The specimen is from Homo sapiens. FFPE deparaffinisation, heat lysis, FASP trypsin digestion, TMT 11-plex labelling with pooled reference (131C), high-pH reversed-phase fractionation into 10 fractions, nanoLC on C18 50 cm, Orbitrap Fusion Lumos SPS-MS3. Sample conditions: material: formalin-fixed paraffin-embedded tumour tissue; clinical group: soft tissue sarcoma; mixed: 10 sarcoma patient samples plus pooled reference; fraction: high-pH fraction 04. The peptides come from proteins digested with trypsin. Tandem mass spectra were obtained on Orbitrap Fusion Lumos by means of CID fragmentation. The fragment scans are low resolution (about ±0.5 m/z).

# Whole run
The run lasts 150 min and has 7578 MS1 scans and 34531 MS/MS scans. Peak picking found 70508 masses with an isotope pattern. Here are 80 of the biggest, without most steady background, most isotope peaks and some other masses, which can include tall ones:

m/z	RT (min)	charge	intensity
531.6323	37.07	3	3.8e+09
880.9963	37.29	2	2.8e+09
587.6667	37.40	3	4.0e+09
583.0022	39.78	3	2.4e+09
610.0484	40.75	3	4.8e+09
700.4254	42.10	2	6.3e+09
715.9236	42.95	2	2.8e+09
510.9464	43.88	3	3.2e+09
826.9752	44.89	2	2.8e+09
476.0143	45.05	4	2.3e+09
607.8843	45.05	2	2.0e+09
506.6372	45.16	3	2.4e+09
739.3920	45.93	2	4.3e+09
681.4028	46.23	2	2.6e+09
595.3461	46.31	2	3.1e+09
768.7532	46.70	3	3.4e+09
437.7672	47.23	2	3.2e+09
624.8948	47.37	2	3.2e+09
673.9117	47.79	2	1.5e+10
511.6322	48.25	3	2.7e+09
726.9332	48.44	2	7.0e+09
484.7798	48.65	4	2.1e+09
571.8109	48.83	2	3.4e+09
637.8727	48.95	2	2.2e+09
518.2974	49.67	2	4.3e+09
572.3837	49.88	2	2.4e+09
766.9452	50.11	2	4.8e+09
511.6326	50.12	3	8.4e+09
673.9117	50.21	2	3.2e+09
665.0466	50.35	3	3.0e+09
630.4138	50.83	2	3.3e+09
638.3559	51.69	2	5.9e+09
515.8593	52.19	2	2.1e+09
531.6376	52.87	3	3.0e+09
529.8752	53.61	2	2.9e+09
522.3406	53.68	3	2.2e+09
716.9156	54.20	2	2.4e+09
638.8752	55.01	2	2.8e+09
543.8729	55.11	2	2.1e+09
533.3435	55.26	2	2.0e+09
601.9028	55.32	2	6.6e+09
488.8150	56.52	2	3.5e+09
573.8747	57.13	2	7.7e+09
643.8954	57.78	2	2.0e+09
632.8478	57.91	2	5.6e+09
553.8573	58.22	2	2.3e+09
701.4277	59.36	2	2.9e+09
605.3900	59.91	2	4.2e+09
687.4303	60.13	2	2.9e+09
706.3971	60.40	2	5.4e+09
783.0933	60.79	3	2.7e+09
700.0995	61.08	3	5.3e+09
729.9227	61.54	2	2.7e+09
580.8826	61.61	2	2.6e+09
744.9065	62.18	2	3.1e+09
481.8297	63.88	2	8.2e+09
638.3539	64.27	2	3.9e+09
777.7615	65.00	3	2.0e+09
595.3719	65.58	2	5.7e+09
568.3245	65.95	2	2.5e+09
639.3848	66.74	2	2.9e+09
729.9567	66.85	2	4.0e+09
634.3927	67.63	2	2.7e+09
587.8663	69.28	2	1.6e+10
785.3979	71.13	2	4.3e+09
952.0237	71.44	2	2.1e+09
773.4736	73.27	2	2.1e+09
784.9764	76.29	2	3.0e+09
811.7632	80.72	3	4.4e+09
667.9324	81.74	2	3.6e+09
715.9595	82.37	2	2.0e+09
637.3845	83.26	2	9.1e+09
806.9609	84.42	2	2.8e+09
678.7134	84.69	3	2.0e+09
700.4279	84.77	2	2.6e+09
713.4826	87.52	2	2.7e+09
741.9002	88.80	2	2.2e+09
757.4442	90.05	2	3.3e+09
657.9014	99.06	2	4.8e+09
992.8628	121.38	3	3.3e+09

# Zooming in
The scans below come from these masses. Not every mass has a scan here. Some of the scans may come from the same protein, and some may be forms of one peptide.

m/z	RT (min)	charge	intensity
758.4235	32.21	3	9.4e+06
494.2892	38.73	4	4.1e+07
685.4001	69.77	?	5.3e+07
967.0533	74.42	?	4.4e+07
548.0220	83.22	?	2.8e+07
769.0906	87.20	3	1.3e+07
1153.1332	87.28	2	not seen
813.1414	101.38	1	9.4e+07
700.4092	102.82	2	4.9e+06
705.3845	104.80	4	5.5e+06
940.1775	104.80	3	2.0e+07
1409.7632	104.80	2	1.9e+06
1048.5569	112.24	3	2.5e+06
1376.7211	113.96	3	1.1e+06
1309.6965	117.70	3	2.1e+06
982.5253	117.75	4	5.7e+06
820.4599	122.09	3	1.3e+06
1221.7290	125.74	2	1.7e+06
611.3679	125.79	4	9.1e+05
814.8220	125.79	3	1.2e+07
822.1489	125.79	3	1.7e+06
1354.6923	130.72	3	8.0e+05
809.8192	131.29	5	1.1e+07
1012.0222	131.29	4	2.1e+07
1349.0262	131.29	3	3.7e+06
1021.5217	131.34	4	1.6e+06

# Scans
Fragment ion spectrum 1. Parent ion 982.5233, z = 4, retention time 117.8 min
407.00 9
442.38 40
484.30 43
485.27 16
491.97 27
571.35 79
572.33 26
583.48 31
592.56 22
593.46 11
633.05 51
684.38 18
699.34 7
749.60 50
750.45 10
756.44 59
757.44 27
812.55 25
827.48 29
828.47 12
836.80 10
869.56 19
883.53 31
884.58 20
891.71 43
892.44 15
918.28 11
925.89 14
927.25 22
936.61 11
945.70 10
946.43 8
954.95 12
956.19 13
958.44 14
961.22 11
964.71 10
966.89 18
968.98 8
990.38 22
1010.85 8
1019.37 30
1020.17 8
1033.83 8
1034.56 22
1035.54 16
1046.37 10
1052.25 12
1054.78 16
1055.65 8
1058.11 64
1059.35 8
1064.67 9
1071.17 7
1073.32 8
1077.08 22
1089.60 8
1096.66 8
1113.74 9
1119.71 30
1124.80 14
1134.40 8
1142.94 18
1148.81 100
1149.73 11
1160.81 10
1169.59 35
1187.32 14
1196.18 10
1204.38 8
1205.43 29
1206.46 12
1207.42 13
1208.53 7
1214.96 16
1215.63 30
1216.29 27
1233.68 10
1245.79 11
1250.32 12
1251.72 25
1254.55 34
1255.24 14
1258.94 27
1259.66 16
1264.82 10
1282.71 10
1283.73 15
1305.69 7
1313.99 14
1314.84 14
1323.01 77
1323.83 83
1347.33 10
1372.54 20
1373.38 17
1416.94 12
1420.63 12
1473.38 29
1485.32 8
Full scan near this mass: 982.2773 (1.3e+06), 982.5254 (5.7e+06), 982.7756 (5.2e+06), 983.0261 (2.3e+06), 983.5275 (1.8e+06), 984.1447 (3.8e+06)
Peptide: [+229.1629]-AQAALQAVNSVQSGN[+0.9840]LALAASAAAVDAGM[+15.9949]AMAGQSPVLR
Conf.: low, 45%
Alternative assignments: [+229.1629]-AQAALQAVNSVQ[+0.9840]SGNLALAASAAAVDAGM[+15.9949]AMAGQSPVLR, very low, 15%; [+229.1629]-AQAALQAVNSVQSGNLALAASAAAVDAGM[+15.9949]AMAGQSPVLR at M+1, very low, 10%; [+229.1629]-AQAALQAVN[+0.9840]SVQSGNLALAASAAAVDAGM[+15.9949]AMAGQSPVLR, very low, 5%
Interpreted peaks (first sequence): 442.38 b7^2+, 484.30 y4, 485.27 y4 isotope, 571.35 y5 or b4, 684.38 b5, 699.34 y6, 749.60 b13^2+, 756.44 y7, 757.44 y7 isotope, 812.55 b6, 827.48 y8, 828.47 y8 isotope, 883.53 b7, 884.58 b7 isotope, 945.70 y20^2+, 958.44 y9, 1019.37 b19^2+, 1073.32 y23^2+, 1096.66 b9, 1134.40 b22^2+, 1160.81 b23-H2O^2+, 1169.59 b23^2+, 1187.32 y25^2+, 1205.43 b24^2+, 1215.63 y26^2+, 1233.68 y12, 1245.79 b25-H2O^2+, 1254.55 b25^2+, 1282.71 b11, 1323.01 y28^2+, 1473.38 y31^2+, 1485.32 b30^2+

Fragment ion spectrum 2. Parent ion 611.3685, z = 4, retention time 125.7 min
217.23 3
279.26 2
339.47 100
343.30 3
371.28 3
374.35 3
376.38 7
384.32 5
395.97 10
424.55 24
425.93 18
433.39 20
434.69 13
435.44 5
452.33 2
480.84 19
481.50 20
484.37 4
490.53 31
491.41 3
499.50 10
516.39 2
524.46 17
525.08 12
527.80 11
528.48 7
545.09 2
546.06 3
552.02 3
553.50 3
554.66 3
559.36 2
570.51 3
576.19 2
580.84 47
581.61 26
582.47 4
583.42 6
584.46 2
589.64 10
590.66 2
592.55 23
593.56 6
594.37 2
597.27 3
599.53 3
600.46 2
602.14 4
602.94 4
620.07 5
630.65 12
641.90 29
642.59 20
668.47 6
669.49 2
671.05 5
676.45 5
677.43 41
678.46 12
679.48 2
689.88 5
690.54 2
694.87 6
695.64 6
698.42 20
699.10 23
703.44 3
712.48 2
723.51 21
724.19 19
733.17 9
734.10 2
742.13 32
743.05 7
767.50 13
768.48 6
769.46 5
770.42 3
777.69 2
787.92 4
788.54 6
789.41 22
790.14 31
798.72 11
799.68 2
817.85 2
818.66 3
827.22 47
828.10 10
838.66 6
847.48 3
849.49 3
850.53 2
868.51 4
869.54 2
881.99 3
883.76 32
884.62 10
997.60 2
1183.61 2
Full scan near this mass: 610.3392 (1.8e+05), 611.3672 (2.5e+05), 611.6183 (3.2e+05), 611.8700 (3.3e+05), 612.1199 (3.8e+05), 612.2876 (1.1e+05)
Peptide: [+229.1629]-LPIDVTEGEVISLGLPFGK[+229.1629]
Conf.: high, 99%
Alternative assignments: -
Interpreted peaks: 339.47 y4^2+, 343.30 b1, 376.38 y1, 395.97 y5^2+, 424.55 y6^2+, 433.39 y2, 480.84 y7^2+, 499.50 b7^2+, 524.46 y8^2+, 553.50 b3, 580.84 y9^2+, 592.55 b9^2+, 630.65 y10^2+, 641.90 b10^2+, 668.47 b4, 669.49 b4 isotope, 677.43 y4, 678.46 y4 isotope, 698.42 b11^2+, 723.51 y12^2+, 733.17 b12-H2O^2+, 742.13 b12^2+, 767.50 b5, 768.48 b5 isotope, 787.92 y13^2+, 789.41 b13-H2O^2+, 798.72 b13^2+, 827.22 b14^2+, 838.66 y14^2+, 847.48 y6, 868.51 b6, 869.54 b6 isotope, 883.76 b15^2+, 997.60 b7, 1183.61 b9

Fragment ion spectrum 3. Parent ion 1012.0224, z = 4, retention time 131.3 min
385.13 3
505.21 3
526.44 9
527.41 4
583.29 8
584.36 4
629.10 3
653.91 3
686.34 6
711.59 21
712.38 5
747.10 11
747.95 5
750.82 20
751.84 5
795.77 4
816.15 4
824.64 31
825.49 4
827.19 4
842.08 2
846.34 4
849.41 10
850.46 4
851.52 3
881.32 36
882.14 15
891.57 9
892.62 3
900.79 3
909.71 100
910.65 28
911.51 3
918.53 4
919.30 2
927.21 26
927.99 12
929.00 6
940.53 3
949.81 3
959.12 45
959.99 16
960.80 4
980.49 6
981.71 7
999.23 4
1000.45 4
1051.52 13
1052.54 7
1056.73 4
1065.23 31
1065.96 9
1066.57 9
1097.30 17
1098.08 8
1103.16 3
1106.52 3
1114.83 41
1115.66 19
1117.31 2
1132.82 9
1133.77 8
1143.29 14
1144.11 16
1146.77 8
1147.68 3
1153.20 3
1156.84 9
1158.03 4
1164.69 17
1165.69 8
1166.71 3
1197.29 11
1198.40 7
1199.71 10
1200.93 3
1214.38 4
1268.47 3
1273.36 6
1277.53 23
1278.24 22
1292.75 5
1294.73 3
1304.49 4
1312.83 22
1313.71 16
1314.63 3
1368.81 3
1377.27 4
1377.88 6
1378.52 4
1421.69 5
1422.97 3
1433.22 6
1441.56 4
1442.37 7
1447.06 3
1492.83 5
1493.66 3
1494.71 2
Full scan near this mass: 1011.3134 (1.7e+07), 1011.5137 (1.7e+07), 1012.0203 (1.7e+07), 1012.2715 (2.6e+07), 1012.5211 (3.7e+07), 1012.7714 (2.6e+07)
Peptide: [+229.1629]-FQSSAVMALQEAC[+57.0215]EAYLVGLFEDTNLC[+57.0215]AIHAK[+229.1629]
Conf.: high, 99%
Alternative assignments: -
Interpreted peaks: 505.21 b2, 526.44 b8^2+, 711.59 b11^2+, 747.10 b12^2+, 824.64 y12^2+, 849.41 b6, 850.46 b6 isotope, 881.32 y13^2+, 891.57 b14^2+, 909.71 y14^2+, 927.21 b15^2+, 959.12 y15^2+, 980.49 b7, 1051.52 b8, 1052.54 b8 isotope, 1065.23 b17^2+, 1066.57 y26^3+, 1097.30 y17^2+, 1114.83 b18^2+, 1132.82 y18^2+, 1143.29 b19^2+, 1164.69 b9, 1165.69 b9 isotope, 1197.29 y19^2+, 1199.71 b20^2+, 1277.53 y20^2+, 1292.75 b10, 1312.83 y21^2+, 1377.27 y22^2+, 1421.69 b11, 1492.83 b12, 1493.66 b12 isotope

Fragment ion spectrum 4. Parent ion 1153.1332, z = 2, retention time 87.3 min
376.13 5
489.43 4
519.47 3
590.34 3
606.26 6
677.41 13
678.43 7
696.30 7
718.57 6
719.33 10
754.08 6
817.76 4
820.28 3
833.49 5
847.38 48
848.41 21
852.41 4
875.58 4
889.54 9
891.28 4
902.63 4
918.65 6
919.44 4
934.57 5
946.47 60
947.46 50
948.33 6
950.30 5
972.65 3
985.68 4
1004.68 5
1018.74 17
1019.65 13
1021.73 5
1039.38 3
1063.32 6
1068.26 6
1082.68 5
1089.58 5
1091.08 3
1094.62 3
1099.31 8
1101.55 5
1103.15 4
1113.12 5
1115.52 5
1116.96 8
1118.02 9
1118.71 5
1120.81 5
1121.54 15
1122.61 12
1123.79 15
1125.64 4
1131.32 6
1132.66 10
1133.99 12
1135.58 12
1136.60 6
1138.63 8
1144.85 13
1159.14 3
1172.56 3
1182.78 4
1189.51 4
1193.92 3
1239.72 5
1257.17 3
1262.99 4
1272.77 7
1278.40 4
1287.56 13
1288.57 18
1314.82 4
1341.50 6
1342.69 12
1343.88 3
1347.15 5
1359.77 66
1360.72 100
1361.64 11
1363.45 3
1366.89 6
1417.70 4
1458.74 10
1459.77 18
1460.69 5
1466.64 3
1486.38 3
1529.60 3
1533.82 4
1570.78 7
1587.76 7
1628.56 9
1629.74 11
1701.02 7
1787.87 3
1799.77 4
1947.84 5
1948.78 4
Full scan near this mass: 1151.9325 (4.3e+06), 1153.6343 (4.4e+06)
Peptide: [+229.1629]-EC[+57.0215]SLQVPEDELVSTLK[+229.1629]
Conf.: high, 99%
Alternative assignments: -
Interpreted peaks: 376.13 y1, 489.43 y2, 590.34 y3, 606.26 b3, 677.41 y4, 678.43 y4 isotope, 719.33 b4, 847.38 b5, 848.41 b5 isotope, 889.54 y6, 946.47 b6, 1018.74 y7, 1019.65 y7 isotope, 1115.52 y8-H2O, 1144.85 prec-NH3^2+, 1172.56 b8, 1287.56 b9, 1342.69 y10-NH3, 1343.88 y10-NH3 isotope, 1359.77 y10, 1458.74 y11, 1529.60 b11, 1799.77 b14-NH3

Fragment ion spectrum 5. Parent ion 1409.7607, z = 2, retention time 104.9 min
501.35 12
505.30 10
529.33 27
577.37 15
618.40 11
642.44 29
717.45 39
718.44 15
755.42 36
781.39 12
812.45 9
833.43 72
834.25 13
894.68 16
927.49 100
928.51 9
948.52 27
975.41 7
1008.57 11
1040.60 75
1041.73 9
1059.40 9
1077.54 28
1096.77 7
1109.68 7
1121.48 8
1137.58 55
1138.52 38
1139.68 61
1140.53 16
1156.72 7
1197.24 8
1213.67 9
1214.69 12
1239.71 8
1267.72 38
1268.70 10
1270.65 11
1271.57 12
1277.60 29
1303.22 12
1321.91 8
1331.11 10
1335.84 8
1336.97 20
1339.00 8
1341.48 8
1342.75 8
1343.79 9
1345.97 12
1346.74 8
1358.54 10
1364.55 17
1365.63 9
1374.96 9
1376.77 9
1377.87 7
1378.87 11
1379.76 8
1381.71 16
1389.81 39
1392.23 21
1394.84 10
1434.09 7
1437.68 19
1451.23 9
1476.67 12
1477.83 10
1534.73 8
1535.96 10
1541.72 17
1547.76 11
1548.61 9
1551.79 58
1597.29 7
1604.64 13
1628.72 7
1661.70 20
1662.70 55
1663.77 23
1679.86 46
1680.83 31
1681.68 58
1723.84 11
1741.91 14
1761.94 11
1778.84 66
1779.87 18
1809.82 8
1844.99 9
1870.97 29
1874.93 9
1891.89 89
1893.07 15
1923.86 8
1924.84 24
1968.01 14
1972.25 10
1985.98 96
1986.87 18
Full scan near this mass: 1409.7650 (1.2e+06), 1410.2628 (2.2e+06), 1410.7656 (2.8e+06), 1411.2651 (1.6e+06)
Peptide: [+229.1629]-AVELLGDIVQNC[+57.0215]SLEDSQIEK[+229.1629]
Conf.: high, 99%
Alternative assignments: -
Interpreted peaks: 501.35 a3, 505.30 y2, 529.33 b3, 618.40 y3, 642.44 b4, 755.42 b5, 812.45 b6, 833.43 y5, 834.25 y5 isotope, 927.49 b7, 928.51 b7 isotope, 948.52 y6, 1040.60 b8, 1041.73 b8 isotope, 1077.54 y7, 1139.68 b9, 1140.53 b9 isotope, 1239.71 a10, 1267.72 b10, 1268.70 b10 isotope, 1277.60 y9, 1381.71 b11, 1437.68 y10, 1534.73 y11-NH3, 1541.72 b12, 1551.79 y11, 1628.72 b13, 1679.86 y12, 1680.83 y12 isotope, 1723.84 b14-H2O, 1741.91 b14, 1778.84 y13, 1779.87 y13 isotope, 1870.97 b15, 1874.93 y14-NH3, 1891.89 y14, 1893.07 y14 isotope, 1968.01 b16-H2O, 1985.98 b16, 1986.87 b16 isotope

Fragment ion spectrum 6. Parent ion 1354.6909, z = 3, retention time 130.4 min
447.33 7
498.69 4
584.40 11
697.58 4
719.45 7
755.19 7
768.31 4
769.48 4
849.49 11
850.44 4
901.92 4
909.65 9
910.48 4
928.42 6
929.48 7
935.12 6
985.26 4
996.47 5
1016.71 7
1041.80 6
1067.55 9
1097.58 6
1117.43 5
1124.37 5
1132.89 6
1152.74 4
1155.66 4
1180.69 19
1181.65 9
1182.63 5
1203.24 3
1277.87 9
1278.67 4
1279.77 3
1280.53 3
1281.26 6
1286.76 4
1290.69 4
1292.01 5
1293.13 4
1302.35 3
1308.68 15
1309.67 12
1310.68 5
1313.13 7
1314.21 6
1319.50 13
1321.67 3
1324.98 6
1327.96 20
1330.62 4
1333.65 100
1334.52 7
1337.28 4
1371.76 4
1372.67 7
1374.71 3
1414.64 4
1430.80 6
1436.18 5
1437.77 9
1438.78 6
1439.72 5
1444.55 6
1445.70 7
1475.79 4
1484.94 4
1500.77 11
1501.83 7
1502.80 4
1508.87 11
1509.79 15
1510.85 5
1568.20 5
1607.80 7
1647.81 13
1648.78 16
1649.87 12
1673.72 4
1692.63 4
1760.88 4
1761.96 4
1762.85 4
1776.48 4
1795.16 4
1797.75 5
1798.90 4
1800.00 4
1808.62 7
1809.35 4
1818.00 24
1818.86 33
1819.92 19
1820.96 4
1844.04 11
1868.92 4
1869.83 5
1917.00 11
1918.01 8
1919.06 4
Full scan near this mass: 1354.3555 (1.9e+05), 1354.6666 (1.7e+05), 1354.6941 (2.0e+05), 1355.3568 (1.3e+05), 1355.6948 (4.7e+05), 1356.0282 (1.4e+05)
Peptide: [+229.1629]-FQSSAVM[+15.9949]ALQEAC[+57.0215]EAYLVGLFEDTN[+0.9840]LC[+57.0215]AIHAK[+229.1629]
Conf.: low, 40%
Alternative assignments: [+229.1629]-FQSSAVM[+15.9949]ALQEAC[+57.0215]EAYLVGLFEDTNLC[+57.0215]AIHAK[+229.1629] at M+1, very low, 30%
The 1 Da shift has two readings: isotope or deamidation.
Interpreted peaks (first sequence): 447.33 y2, 584.40 y3, 697.58 y4, 849.49 b6, 850.44 b6 isotope, 996.47 b7, 1067.55 b8, 1097.58 y17^2+, 1180.69 b9, 1181.65 b9 isotope, 1277.87 y20^2+, 1281.26 b21^2+, 1290.69 b10-H2O, 1308.68 b10, 1309.67 b10 isotope, 1313.13 y21^2+, 1372.67 y10, 1437.77 b11, 1438.78 b11 isotope, 1508.87 b12, 1647.81 b27^2+ or y27-H2O^2+, 1648.78 y12, 1649.87 y12 isotope, 1818.86 y14, 1819.92 y14 isotope, 1844.04 b31^2+, 1868.92 b15, 1869.83 b15 isotope, 1918.01 y15, 1919.06 y15 isotope

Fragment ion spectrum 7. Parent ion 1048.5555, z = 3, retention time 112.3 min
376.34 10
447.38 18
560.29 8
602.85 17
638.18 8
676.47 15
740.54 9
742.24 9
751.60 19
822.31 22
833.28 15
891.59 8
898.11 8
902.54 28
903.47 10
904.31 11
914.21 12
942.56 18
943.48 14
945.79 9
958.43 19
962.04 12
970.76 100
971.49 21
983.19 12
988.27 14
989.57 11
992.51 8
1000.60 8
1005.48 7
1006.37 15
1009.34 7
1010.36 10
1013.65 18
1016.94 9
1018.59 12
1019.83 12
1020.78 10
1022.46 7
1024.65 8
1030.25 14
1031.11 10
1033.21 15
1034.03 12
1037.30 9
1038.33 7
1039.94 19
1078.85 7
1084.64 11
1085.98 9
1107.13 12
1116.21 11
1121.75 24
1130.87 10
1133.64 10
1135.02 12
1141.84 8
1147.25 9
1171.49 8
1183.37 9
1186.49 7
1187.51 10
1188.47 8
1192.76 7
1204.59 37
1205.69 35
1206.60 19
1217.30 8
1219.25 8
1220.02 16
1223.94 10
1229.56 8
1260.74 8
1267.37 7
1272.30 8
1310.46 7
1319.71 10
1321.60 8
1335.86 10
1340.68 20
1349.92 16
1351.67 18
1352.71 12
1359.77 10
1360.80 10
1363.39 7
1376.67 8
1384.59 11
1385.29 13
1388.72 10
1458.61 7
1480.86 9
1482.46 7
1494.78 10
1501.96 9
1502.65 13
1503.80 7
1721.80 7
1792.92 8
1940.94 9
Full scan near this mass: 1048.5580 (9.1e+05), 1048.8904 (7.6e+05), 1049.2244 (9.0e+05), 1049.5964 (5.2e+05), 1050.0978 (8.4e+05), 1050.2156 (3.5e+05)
Peptide: [+229.1629]-LMSELVSN[+0.9840]GVQIYQFPTDDDTIAK[+229.1629]
Conf.: fairly high, 90%
Alternative assignments: -
Interpreted peaks: 376.34 y1, 447.38 y2, 560.29 y3, 602.85 y9^2+, 676.47 y10^2+, 740.54 y11^2+, 751.60 b12^2+, 891.59 y6, 902.54 b6, 903.47 b6 isotope, 942.56 y14^2+, 970.76 b15^2+, 971.49 b7-H2O, 989.57 b7, 992.51 y15^2+, 1006.37 y7, 1121.75 y18^2+, 1204.59 y9, 1205.69 y9 isotope, 1260.74 b10, 1335.86 y22^2+, 1351.67 y10, 1352.71 y10 isotope, 1384.59 b23^2+, 1388.72 b11, 1792.92 b14

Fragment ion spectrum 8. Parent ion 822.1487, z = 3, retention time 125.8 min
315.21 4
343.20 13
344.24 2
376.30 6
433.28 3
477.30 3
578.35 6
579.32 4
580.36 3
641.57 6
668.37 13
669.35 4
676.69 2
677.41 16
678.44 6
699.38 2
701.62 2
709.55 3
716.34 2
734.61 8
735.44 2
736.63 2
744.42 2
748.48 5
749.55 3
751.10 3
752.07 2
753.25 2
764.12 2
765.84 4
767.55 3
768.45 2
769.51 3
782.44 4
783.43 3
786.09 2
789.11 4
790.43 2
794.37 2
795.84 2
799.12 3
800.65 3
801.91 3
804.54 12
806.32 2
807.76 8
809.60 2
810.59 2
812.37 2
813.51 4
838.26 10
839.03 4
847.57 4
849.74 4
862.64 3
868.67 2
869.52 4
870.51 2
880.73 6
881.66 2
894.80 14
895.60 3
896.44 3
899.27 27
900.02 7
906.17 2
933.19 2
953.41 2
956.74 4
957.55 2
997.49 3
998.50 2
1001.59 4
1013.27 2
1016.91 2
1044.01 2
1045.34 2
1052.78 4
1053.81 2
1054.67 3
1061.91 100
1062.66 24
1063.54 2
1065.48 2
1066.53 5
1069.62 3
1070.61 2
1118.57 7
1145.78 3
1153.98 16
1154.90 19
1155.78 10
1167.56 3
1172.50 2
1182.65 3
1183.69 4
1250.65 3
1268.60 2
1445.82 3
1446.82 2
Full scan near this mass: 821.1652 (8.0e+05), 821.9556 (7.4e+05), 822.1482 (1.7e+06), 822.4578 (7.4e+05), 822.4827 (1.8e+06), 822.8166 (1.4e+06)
Peptide: no peptide assigned

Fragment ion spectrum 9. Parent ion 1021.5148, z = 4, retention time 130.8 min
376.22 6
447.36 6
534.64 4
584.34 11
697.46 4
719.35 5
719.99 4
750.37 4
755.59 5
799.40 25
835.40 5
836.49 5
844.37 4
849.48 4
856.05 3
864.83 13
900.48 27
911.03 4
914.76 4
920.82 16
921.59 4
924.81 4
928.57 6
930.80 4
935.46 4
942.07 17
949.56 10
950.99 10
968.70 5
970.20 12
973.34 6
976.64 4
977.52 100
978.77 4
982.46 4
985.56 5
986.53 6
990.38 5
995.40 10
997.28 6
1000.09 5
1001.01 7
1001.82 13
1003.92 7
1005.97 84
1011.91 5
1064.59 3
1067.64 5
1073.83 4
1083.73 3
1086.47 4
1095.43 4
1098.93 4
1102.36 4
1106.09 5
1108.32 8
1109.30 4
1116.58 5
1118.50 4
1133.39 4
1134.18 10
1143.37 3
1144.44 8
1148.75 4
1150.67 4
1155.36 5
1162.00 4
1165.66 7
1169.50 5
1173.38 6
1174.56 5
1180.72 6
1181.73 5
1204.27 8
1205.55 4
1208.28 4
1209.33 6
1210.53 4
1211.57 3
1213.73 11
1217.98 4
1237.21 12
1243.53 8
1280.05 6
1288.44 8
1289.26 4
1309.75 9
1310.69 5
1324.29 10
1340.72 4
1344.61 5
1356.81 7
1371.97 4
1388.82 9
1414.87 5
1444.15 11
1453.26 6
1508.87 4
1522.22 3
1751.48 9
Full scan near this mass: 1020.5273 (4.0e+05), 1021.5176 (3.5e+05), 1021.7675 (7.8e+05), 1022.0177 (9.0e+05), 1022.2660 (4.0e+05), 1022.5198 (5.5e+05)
Peptide: [+229.1629]-FQSSAVM[+15.9949]ALQEAC[+57.0215]EAYLVGLFEDTNLC[+57.0215]AIHAK[+229.1629] with a sodium ion in place of a proton (+21.982 Da) (unlocalised)
Conf.: fairly high, 90%
Alternative assignments: -
Interpreted peaks: 376.22 y1, 447.36 y2, 584.34 y3, 697.46 y4, 750.37 b5, 849.48 b6, 920.82 y14^2+, 928.57 y6, 970.20 y15^2+, 1005.97 y24^3+, 1067.64 b8, 1108.32 y17^2+, 1180.72 b9, 1181.73 b9 isotope, 1288.44 y20^2+

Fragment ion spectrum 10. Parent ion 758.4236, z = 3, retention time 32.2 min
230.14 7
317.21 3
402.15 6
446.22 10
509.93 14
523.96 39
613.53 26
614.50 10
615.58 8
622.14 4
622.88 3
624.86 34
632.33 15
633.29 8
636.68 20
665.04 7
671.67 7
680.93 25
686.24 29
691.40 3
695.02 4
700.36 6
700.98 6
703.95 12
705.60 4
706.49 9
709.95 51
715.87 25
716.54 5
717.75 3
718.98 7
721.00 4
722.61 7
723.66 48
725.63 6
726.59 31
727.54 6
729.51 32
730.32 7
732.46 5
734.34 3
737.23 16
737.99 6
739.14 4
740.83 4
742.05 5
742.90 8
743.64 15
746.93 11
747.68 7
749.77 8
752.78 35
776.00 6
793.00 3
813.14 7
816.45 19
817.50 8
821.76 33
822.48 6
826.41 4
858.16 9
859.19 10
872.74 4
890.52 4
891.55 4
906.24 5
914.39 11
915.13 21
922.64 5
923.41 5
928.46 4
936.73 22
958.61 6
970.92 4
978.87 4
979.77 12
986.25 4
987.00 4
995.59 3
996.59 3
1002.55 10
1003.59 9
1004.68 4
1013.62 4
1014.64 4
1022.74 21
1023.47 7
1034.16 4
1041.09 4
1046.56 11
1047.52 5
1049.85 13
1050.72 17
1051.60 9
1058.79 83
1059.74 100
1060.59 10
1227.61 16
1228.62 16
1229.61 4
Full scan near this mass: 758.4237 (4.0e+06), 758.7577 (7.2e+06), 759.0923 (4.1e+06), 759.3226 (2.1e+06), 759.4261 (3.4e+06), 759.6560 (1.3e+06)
Peptide: [+229.1629]-SEGEGK[+229.1629]PQGEGK[+229.1629]PASQ
Conf.: high, 99%
Alternative assignments: -
Interpreted peaks: 317.21 b1, 402.15 y4, 446.22 b2, 523.96 b6^2+, 624.86 b12^3+, 632.33 b4, 633.29 b4 isotope, 636.68 b8^2+, 665.04 b9^2+, 680.93 b14^3+, 709.95 b15^3+, 729.51 b10^2+, 752.78 prec-H2O^3+, 793.00 y11^2+, 816.45 y6, 817.50 y6 isotope, 821.76 y12^2+, 914.39 y14^2+, 936.73 b12^2+, 1002.55 y8, 1046.56 b6, 1047.52 b6 isotope, 1227.61 y10

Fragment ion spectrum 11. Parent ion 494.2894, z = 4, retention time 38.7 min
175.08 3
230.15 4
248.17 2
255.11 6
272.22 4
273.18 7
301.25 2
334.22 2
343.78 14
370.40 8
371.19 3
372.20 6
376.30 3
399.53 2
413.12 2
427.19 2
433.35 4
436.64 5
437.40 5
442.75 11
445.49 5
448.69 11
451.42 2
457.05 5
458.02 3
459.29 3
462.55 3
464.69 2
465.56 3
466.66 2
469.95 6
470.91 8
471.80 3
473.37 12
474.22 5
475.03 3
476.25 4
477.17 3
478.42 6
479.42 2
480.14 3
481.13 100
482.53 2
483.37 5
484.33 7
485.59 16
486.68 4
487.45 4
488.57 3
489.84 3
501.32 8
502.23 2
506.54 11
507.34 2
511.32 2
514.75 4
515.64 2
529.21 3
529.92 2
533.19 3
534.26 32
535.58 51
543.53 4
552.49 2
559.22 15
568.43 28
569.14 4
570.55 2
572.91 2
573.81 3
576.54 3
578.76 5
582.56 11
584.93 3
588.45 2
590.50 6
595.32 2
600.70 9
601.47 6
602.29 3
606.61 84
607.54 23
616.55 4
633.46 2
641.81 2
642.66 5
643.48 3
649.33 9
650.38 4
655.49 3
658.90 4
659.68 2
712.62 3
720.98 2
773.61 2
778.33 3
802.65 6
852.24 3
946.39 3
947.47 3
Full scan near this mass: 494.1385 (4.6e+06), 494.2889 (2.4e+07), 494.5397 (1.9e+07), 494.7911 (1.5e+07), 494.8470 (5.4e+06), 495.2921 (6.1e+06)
Peptide: [+229.1629]-AAE[+14.0157]K[+229.1629]RPAEDYVPR
Conf.: low, 55%
Alternative assignments: [+229.1629]-AAEK[+229.1629]R[+14.0157]PAEDYVPR, very low, 30%
The peaks do not settle the modification site.
Interpreted peaks (first sequence): 175.08 y1, 272.22 y2, 301.25 b1, 372.20 b2, 442.75 b8^3+, 481.13 b9^3+, 534.26 y4, 535.58 b10^3+, 568.43 b11^3+, 600.70 b12^3+, 649.33 y5, 650.38 y5 isotope, 778.33 y6, 946.39 y8, 947.47 y8 isotope

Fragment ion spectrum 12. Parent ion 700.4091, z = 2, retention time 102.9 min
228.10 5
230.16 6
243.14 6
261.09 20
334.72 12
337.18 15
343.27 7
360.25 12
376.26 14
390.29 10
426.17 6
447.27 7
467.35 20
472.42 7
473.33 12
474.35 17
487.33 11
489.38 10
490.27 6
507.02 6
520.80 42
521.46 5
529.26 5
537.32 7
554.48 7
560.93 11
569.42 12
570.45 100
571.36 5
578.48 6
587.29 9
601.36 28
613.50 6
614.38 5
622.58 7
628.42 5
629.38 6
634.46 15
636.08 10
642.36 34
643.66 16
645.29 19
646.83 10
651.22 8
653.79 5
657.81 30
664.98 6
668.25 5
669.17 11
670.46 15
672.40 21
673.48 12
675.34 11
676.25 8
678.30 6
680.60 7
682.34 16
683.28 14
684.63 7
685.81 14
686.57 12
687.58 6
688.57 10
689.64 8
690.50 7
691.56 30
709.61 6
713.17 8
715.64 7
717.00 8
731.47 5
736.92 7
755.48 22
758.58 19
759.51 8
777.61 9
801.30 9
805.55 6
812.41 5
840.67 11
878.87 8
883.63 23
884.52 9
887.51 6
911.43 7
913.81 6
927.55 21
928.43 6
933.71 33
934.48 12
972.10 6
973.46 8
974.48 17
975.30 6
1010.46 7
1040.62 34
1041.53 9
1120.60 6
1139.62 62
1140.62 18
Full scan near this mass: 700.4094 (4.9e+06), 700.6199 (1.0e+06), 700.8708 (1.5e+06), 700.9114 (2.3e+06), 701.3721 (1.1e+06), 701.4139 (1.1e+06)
Relative to scan 5, the neutral mass is about 1418.70 Da lighter. The peaks in common include that scan's b3, b4, b5, b6, b7, b8 and b9. Shifted by that mass: that scan's y12 to 261.09 (y2 here), y13 to 360.25 (y3 here), y14 to 473.33 (y4 here).
Peptide: [+229.1629]-AVELLGDIVQN
Conf.: high, 99%
Alternative assignments: -
Interpreted peaks: 243.14 y2-H2O, 261.09 y2, 360.25 y3, 473.33 y4, 529.26 b3, 642.36 b4, 645.29 y6, 691.56 prec-H2O^2+, 755.48 b5, 812.41 b6, 927.55 b7, 928.43 b7 isotope, 1040.62 b8, 1041.53 b8 isotope, 1139.62 b9, 1140.62 b9 isotope

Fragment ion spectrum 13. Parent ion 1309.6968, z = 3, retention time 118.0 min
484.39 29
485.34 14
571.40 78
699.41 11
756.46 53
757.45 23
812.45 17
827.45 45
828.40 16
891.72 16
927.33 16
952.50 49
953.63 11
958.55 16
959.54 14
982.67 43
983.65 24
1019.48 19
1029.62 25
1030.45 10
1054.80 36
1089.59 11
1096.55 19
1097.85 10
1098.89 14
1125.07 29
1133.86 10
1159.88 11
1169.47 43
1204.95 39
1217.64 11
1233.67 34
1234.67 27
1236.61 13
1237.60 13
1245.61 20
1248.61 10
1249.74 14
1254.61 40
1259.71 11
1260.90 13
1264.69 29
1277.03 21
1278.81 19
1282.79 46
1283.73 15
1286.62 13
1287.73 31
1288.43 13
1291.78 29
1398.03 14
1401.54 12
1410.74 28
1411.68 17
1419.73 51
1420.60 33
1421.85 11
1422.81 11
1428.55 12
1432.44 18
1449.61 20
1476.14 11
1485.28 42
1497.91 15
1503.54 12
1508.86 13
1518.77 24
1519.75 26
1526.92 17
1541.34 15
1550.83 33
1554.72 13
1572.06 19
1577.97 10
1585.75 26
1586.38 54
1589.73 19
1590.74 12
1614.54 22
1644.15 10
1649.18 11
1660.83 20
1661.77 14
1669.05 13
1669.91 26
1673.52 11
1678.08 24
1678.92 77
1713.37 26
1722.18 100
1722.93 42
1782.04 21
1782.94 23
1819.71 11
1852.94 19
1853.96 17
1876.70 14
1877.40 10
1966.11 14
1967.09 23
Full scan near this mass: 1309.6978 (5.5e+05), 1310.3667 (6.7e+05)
Peptide: [+229.1629]-AQAALQAVNSVQSGN[+0.9840]LALAASAAAVDAGM[+15.9949]AMAGQSPVLR
Conf.: medium, 65%
Alternative assignments: [+229.1629]-AQAALQAVNSVQ[+0.9840]SGNLALAASAAAVDAGM[+15.9949]AMAGQSPVLR, very low, 10%; [+229.1629]-AQAALQAVN[+0.9840]SVQSGNLALAASAAAVDAGM[+15.9949]AMAGQSPVLR, very low, 10%
The peaks do not settle the modification site.
Interpreted peaks (first sequence): 484.39 y4, 571.40 y5 or b4, 699.41 y6, 756.46 y7, 757.45 y7 isotope, 812.45 b6, 827.45 y8, 828.40 y8 isotope, 958.55 y9, 982.67 b8, 983.65 b8 isotope, 1029.62 y10, 1030.45 y10 isotope, 1098.89 b21^2+, 1169.47 b23^2+, 1204.95 b24^2+, 1233.67 y12, 1234.67 y12 isotope, 1254.61 b25^2+, 1282.79 b11, 1283.73 b11 isotope, 1419.73 y14, 1420.60 y14 isotope, 1485.28 b30^2+, 1497.91 b13, 1518.77 y15, 1519.75 y15 isotope, 1526.92 a14, 1550.83 b31^2+, 1586.38 b32^2+, 1589.73 y16, 1590.74 y16 isotope, 1660.83 y17, 1661.77 y17 isotope, 1669.91 b15, 1678.92 y35^2+ or b34^2+, 1713.37 b35-H2O^2+, 1722.18 b35^2+, 1967.09 b18

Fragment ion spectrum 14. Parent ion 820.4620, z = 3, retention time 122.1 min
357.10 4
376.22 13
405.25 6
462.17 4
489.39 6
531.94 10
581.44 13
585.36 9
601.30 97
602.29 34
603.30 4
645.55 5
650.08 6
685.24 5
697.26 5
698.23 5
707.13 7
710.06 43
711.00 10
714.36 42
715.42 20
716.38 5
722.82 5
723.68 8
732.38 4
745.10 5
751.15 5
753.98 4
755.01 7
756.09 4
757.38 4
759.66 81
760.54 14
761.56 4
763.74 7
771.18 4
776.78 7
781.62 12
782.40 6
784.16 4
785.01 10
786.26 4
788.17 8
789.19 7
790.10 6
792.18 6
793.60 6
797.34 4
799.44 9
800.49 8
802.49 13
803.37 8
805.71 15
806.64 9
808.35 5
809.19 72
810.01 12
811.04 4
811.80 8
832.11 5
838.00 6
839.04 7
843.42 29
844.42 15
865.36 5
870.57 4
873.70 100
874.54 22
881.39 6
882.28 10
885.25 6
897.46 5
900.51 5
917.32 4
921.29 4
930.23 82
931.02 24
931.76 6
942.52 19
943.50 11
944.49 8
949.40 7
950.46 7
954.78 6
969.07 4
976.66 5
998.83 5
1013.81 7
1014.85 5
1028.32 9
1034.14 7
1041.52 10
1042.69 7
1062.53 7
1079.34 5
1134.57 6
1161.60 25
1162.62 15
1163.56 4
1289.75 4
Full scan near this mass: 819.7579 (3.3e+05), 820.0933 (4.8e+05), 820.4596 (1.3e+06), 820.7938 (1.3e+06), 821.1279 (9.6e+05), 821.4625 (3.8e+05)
Peptide: [+229.1629]-IMQEAFLVQEVVELPVTER
Conf.: high, 99%
Alternative assignments: -
Interpreted peaks: 405.25 y3, 531.94 b7^2+, 581.44 b8^2+, 585.36 b3-NH3, 601.30 y5, 710.06 b10^2+, 714.36 y6, 715.42 y6 isotope, 759.66 b11^2+, 802.49 b5, 803.37 b5 isotope, 809.19 b12^2+, 843.42 y7, 844.42 y7 isotope, 873.70 b13^2+, 930.23 b14^2+, 942.52 y8, 943.50 y8 isotope, 949.40 b6, 1028.32 b16^2+, 1041.52 y9, 1042.69 y9 isotope, 1062.53 b7, 1161.60 b8, 1162.62 b8 isotope, 1289.75 b9

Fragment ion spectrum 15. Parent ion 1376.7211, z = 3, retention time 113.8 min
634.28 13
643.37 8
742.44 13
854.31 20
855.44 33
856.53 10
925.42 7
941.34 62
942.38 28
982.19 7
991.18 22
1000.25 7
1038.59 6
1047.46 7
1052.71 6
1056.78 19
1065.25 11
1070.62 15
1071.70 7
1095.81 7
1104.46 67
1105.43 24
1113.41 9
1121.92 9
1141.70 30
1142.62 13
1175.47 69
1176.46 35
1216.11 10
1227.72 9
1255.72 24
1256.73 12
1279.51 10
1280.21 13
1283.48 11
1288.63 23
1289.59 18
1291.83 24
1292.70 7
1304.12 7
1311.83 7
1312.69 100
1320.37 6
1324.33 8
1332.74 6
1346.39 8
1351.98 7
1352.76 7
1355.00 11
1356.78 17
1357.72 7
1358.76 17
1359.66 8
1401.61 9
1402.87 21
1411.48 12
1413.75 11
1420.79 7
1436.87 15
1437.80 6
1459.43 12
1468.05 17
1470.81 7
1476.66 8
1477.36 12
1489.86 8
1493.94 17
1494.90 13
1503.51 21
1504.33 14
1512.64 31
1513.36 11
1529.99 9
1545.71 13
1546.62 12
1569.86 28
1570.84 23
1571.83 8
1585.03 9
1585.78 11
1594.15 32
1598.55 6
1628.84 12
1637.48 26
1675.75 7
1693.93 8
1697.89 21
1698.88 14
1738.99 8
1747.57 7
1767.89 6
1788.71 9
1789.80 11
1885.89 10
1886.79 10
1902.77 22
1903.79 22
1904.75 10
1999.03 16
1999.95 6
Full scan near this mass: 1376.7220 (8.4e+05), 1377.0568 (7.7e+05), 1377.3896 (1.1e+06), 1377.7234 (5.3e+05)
Peptide: [+229.1629]-ALTQVLSQANTGGVQSTLLLNNEGSLLAYSGYGDTDAR at M+1
Conf.: medium, 65%
Alternative assignments: [+229.1629]-ALTQVLSQANTGGVQSTLLLNN[+0.9840]EGSLLAYSGYGDTDAR, very low, 10%; [+229.1629]-ALTQVLSQANTGGVQSTLLLN[+0.9840]NEGSLLAYSGYGDTDAR, very low, 10%
Interpreted peaks (first sequence): 634.28 y6, 643.37 b4, 742.44 b5, 854.31 y8, 855.44 b6, 856.53 b6 isotope, 925.42 b7-NH3, 941.34 y9, 942.38 y9 isotope, 1047.46 b19-H2O^2+, 1052.71 b8-H2O, 1056.78 b19^2+, 1065.25 y20^2+, 1070.62 b8, 1071.70 b8 isotope, 1104.46 y10, 1105.43 y10 isotope, 1141.70 b9, 1142.62 b9 isotope, 1175.47 y11, 1176.46 y11 isotope, 1255.72 b10, 1256.73 b10 isotope, 1279.51 y24^2+, 1288.63 y12, 1289.59 y12 isotope, 1291.83 b23^2+, 1356.78 b11, 1401.61 y13, 1413.75 b12, 1436.87 y28^2+, 1470.81 b13, 1476.66 b27^2+, 1493.94 y29^2+, 1503.51 b28-H2O^2+, 1512.64 b28^2+, 1545.71 y15, 1546.62 y15 isotope, 1569.86 b14, 1570.84 b14 isotope, 1594.15 b29^2+, 1637.48 b30^2+, 1697.89 b15, 1698.88 b15 isotope, 1747.57 b32^2+, 1767.89 b16-NH3, 1788.71 y17, 1789.80 y17 isotope, 1885.89 b17, 1886.79 b17 isotope, 1902.77 y18, 1903.79 y18 isotope, 1999.03 b18, 1999.95 b18 isotope

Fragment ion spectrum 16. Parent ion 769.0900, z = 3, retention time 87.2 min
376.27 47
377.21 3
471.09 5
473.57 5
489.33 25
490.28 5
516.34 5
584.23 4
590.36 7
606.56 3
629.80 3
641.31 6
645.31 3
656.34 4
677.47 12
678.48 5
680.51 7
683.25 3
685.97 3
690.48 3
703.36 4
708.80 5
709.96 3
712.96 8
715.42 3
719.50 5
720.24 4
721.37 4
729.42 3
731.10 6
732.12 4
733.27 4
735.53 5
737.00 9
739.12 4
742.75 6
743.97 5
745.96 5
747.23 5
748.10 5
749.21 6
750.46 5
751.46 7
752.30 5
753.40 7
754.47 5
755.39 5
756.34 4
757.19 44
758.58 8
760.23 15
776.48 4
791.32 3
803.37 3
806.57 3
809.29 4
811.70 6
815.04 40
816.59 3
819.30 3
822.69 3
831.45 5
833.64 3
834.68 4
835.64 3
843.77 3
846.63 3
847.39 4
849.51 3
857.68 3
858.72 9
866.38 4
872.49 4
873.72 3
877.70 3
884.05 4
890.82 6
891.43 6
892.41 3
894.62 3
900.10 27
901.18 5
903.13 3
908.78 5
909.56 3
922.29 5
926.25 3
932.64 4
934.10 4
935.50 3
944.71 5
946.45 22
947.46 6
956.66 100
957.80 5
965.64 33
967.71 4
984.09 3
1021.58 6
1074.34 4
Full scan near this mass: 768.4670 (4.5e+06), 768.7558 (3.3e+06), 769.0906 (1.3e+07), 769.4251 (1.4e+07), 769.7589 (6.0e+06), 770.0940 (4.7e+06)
The same neutral mass as scan 4, in a different charge state and at about the same time. Shared peaks include that scan's b5, b6, y1, y2, y3 and y4.
Peptide: [+229.1629]-EC[+57.0215]SLQVPEDELVSTLK[+229.1629]
Conf.: high, 99%
Alternative assignments: -
Interpreted peaks: 376.27 y1, 377.21 y1 isotope, 489.33 y2, 490.28 y2 isotope, 590.36 y3, 677.47 y4, 678.48 y4 isotope, 776.48 y5, 815.04 b12^2+, 847.39 b5, 858.72 b13^2+, 900.10 b14-H2O^2+, 946.45 b6, 947.46 b6 isotope, 956.66 b15-H2O^2+, 965.64 b15^2+

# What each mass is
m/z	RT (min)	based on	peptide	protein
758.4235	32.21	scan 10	[+229.1629]-SEGEGK[+229.1629]PQGEGK[+229.1629]PASQ	TCEAL3 (or a close relative)
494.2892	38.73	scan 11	[+229.1629]-AAE[+14.0157]K[+229.1629]RPAEDYVPR (site uncertain)	TCEAL3 (or a close relative)
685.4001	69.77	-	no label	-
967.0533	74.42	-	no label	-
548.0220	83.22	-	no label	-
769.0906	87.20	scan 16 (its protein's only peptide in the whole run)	[+229.1629]-EC[+57.0215]SLQVPEDELVSTLK[+229.1629]	UBL4A (rests on one peptide)
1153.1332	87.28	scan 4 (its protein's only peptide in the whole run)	[+229.1629]-EC[+57.0215]SLQVPEDELVSTLK[+229.1629]	UBL4A (rests on one peptide)
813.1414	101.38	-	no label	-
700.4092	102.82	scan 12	[+229.1629]-AVELLGDIVQN	UQCRC1
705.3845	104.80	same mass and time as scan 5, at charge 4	[+229.1629]-AVELLGDIVQNC[+57.0215]SLEDSQIEK[+229.1629]	UQCRC1
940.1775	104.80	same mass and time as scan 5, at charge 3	[+229.1629]-AVELLGDIVQNC[+57.0215]SLEDSQIEK[+229.1629]	UQCRC1
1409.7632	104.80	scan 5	[+229.1629]-AVELLGDIVQNC[+57.0215]SLEDSQIEK[+229.1629]	UQCRC1
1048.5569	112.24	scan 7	[+229.1629]-LMSELVSN[+0.9840]GVQIYQFPTDDDTIAK[+229.1629]	SEPTIN10
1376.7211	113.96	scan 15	[+229.1629]-ALTQVLSQANTGGVQSTLLLNNEGSLLAYSGYGDTDAR at M+1 (modification uncertain)	LAMTOR2
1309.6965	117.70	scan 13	[+229.1629]-AQAALQAVNSVQSGN[+0.9840]LALAASAAAVDAGM[+15.9949]AMAGQSPVLR (site uncertain)	PTBP1
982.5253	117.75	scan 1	[+229.1629]-AQAALQAVNSVQSGN[+0.9840]LALAASAAAVDAGM[+15.9949]AMAGQSPVLR (only a guess)	PTBP1, if the peptide is right
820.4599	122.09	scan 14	[+229.1629]-IMQEAFLVQEVVELPVTER	TBC1D10A
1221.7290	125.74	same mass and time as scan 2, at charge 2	[+229.1629]-LPIDVTEGEVISLGLPFGK[+229.1629]	PTBP1
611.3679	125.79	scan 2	[+229.1629]-LPIDVTEGEVISLGLPFGK[+229.1629]	PTBP1
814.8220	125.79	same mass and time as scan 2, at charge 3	[+229.1629]-LPIDVTEGEVISLGLPFGK[+229.1629]	PTBP1
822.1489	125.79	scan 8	no label	-
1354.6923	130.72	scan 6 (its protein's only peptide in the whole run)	[+229.1629]-FQSSAVM[+15.9949]ALQEAC[+57.0215]EAYLVGLFEDTN[+0.9840]LC[+57.0215]AIHAK[+229.1629] (only a guess)	H3C1, if the peptide is right (rests on one peptide)
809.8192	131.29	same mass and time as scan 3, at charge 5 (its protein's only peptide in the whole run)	[+229.1629]-FQSSAVMALQEAC[+57.0215]EAYLVGLFEDTNLC[+57.0215]AIHAK[+229.1629]	H3C1 (rests on one peptide)
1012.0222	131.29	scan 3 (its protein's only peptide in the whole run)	[+229.1629]-FQSSAVMALQEAC[+57.0215]EAYLVGLFEDTNLC[+57.0215]AIHAK[+229.1629]	H3C1 (rests on one peptide)
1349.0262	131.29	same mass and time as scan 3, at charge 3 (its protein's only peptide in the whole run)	[+229.1629]-FQSSAVMALQEAC[+57.0215]EAYLVGLFEDTNLC[+57.0215]AIHAK[+229.1629]	H3C1 (rests on one peptide)
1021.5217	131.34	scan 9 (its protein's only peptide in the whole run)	[+229.1629]-FQSSAVM[+15.9949]ALQEAC[+57.0215]EAYLVGLFEDTNLC[+57.0215]AIHAK[+229.1629] + a sodium ion in place of a proton (+21.982 Da) (site open)	H3C1 (rests on one peptide)

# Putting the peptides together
- Scans 2 and 13: 2 peptides of Polypyrimidine tract-binding protein 1 (PTBP1, P26599). These scans cover residues 66-84 and 147-185 of its 557 residues. Scan 1 may belong here too.
- Scans 5 and 12: 2 peptides of Cytochrome b-c1 complex subunit 1, mitochondrial (UQCRC1, P31930). These scans cover residues 143-163 of its 480 residues.
- Scans 10 and 11: 2 peptides of Transcription elongation factor A protein-like 3 (TCEAL3, Q969E4). These scans cover residues 72-87 and 96-108 of its 200 residues. Each could also come from a close relative.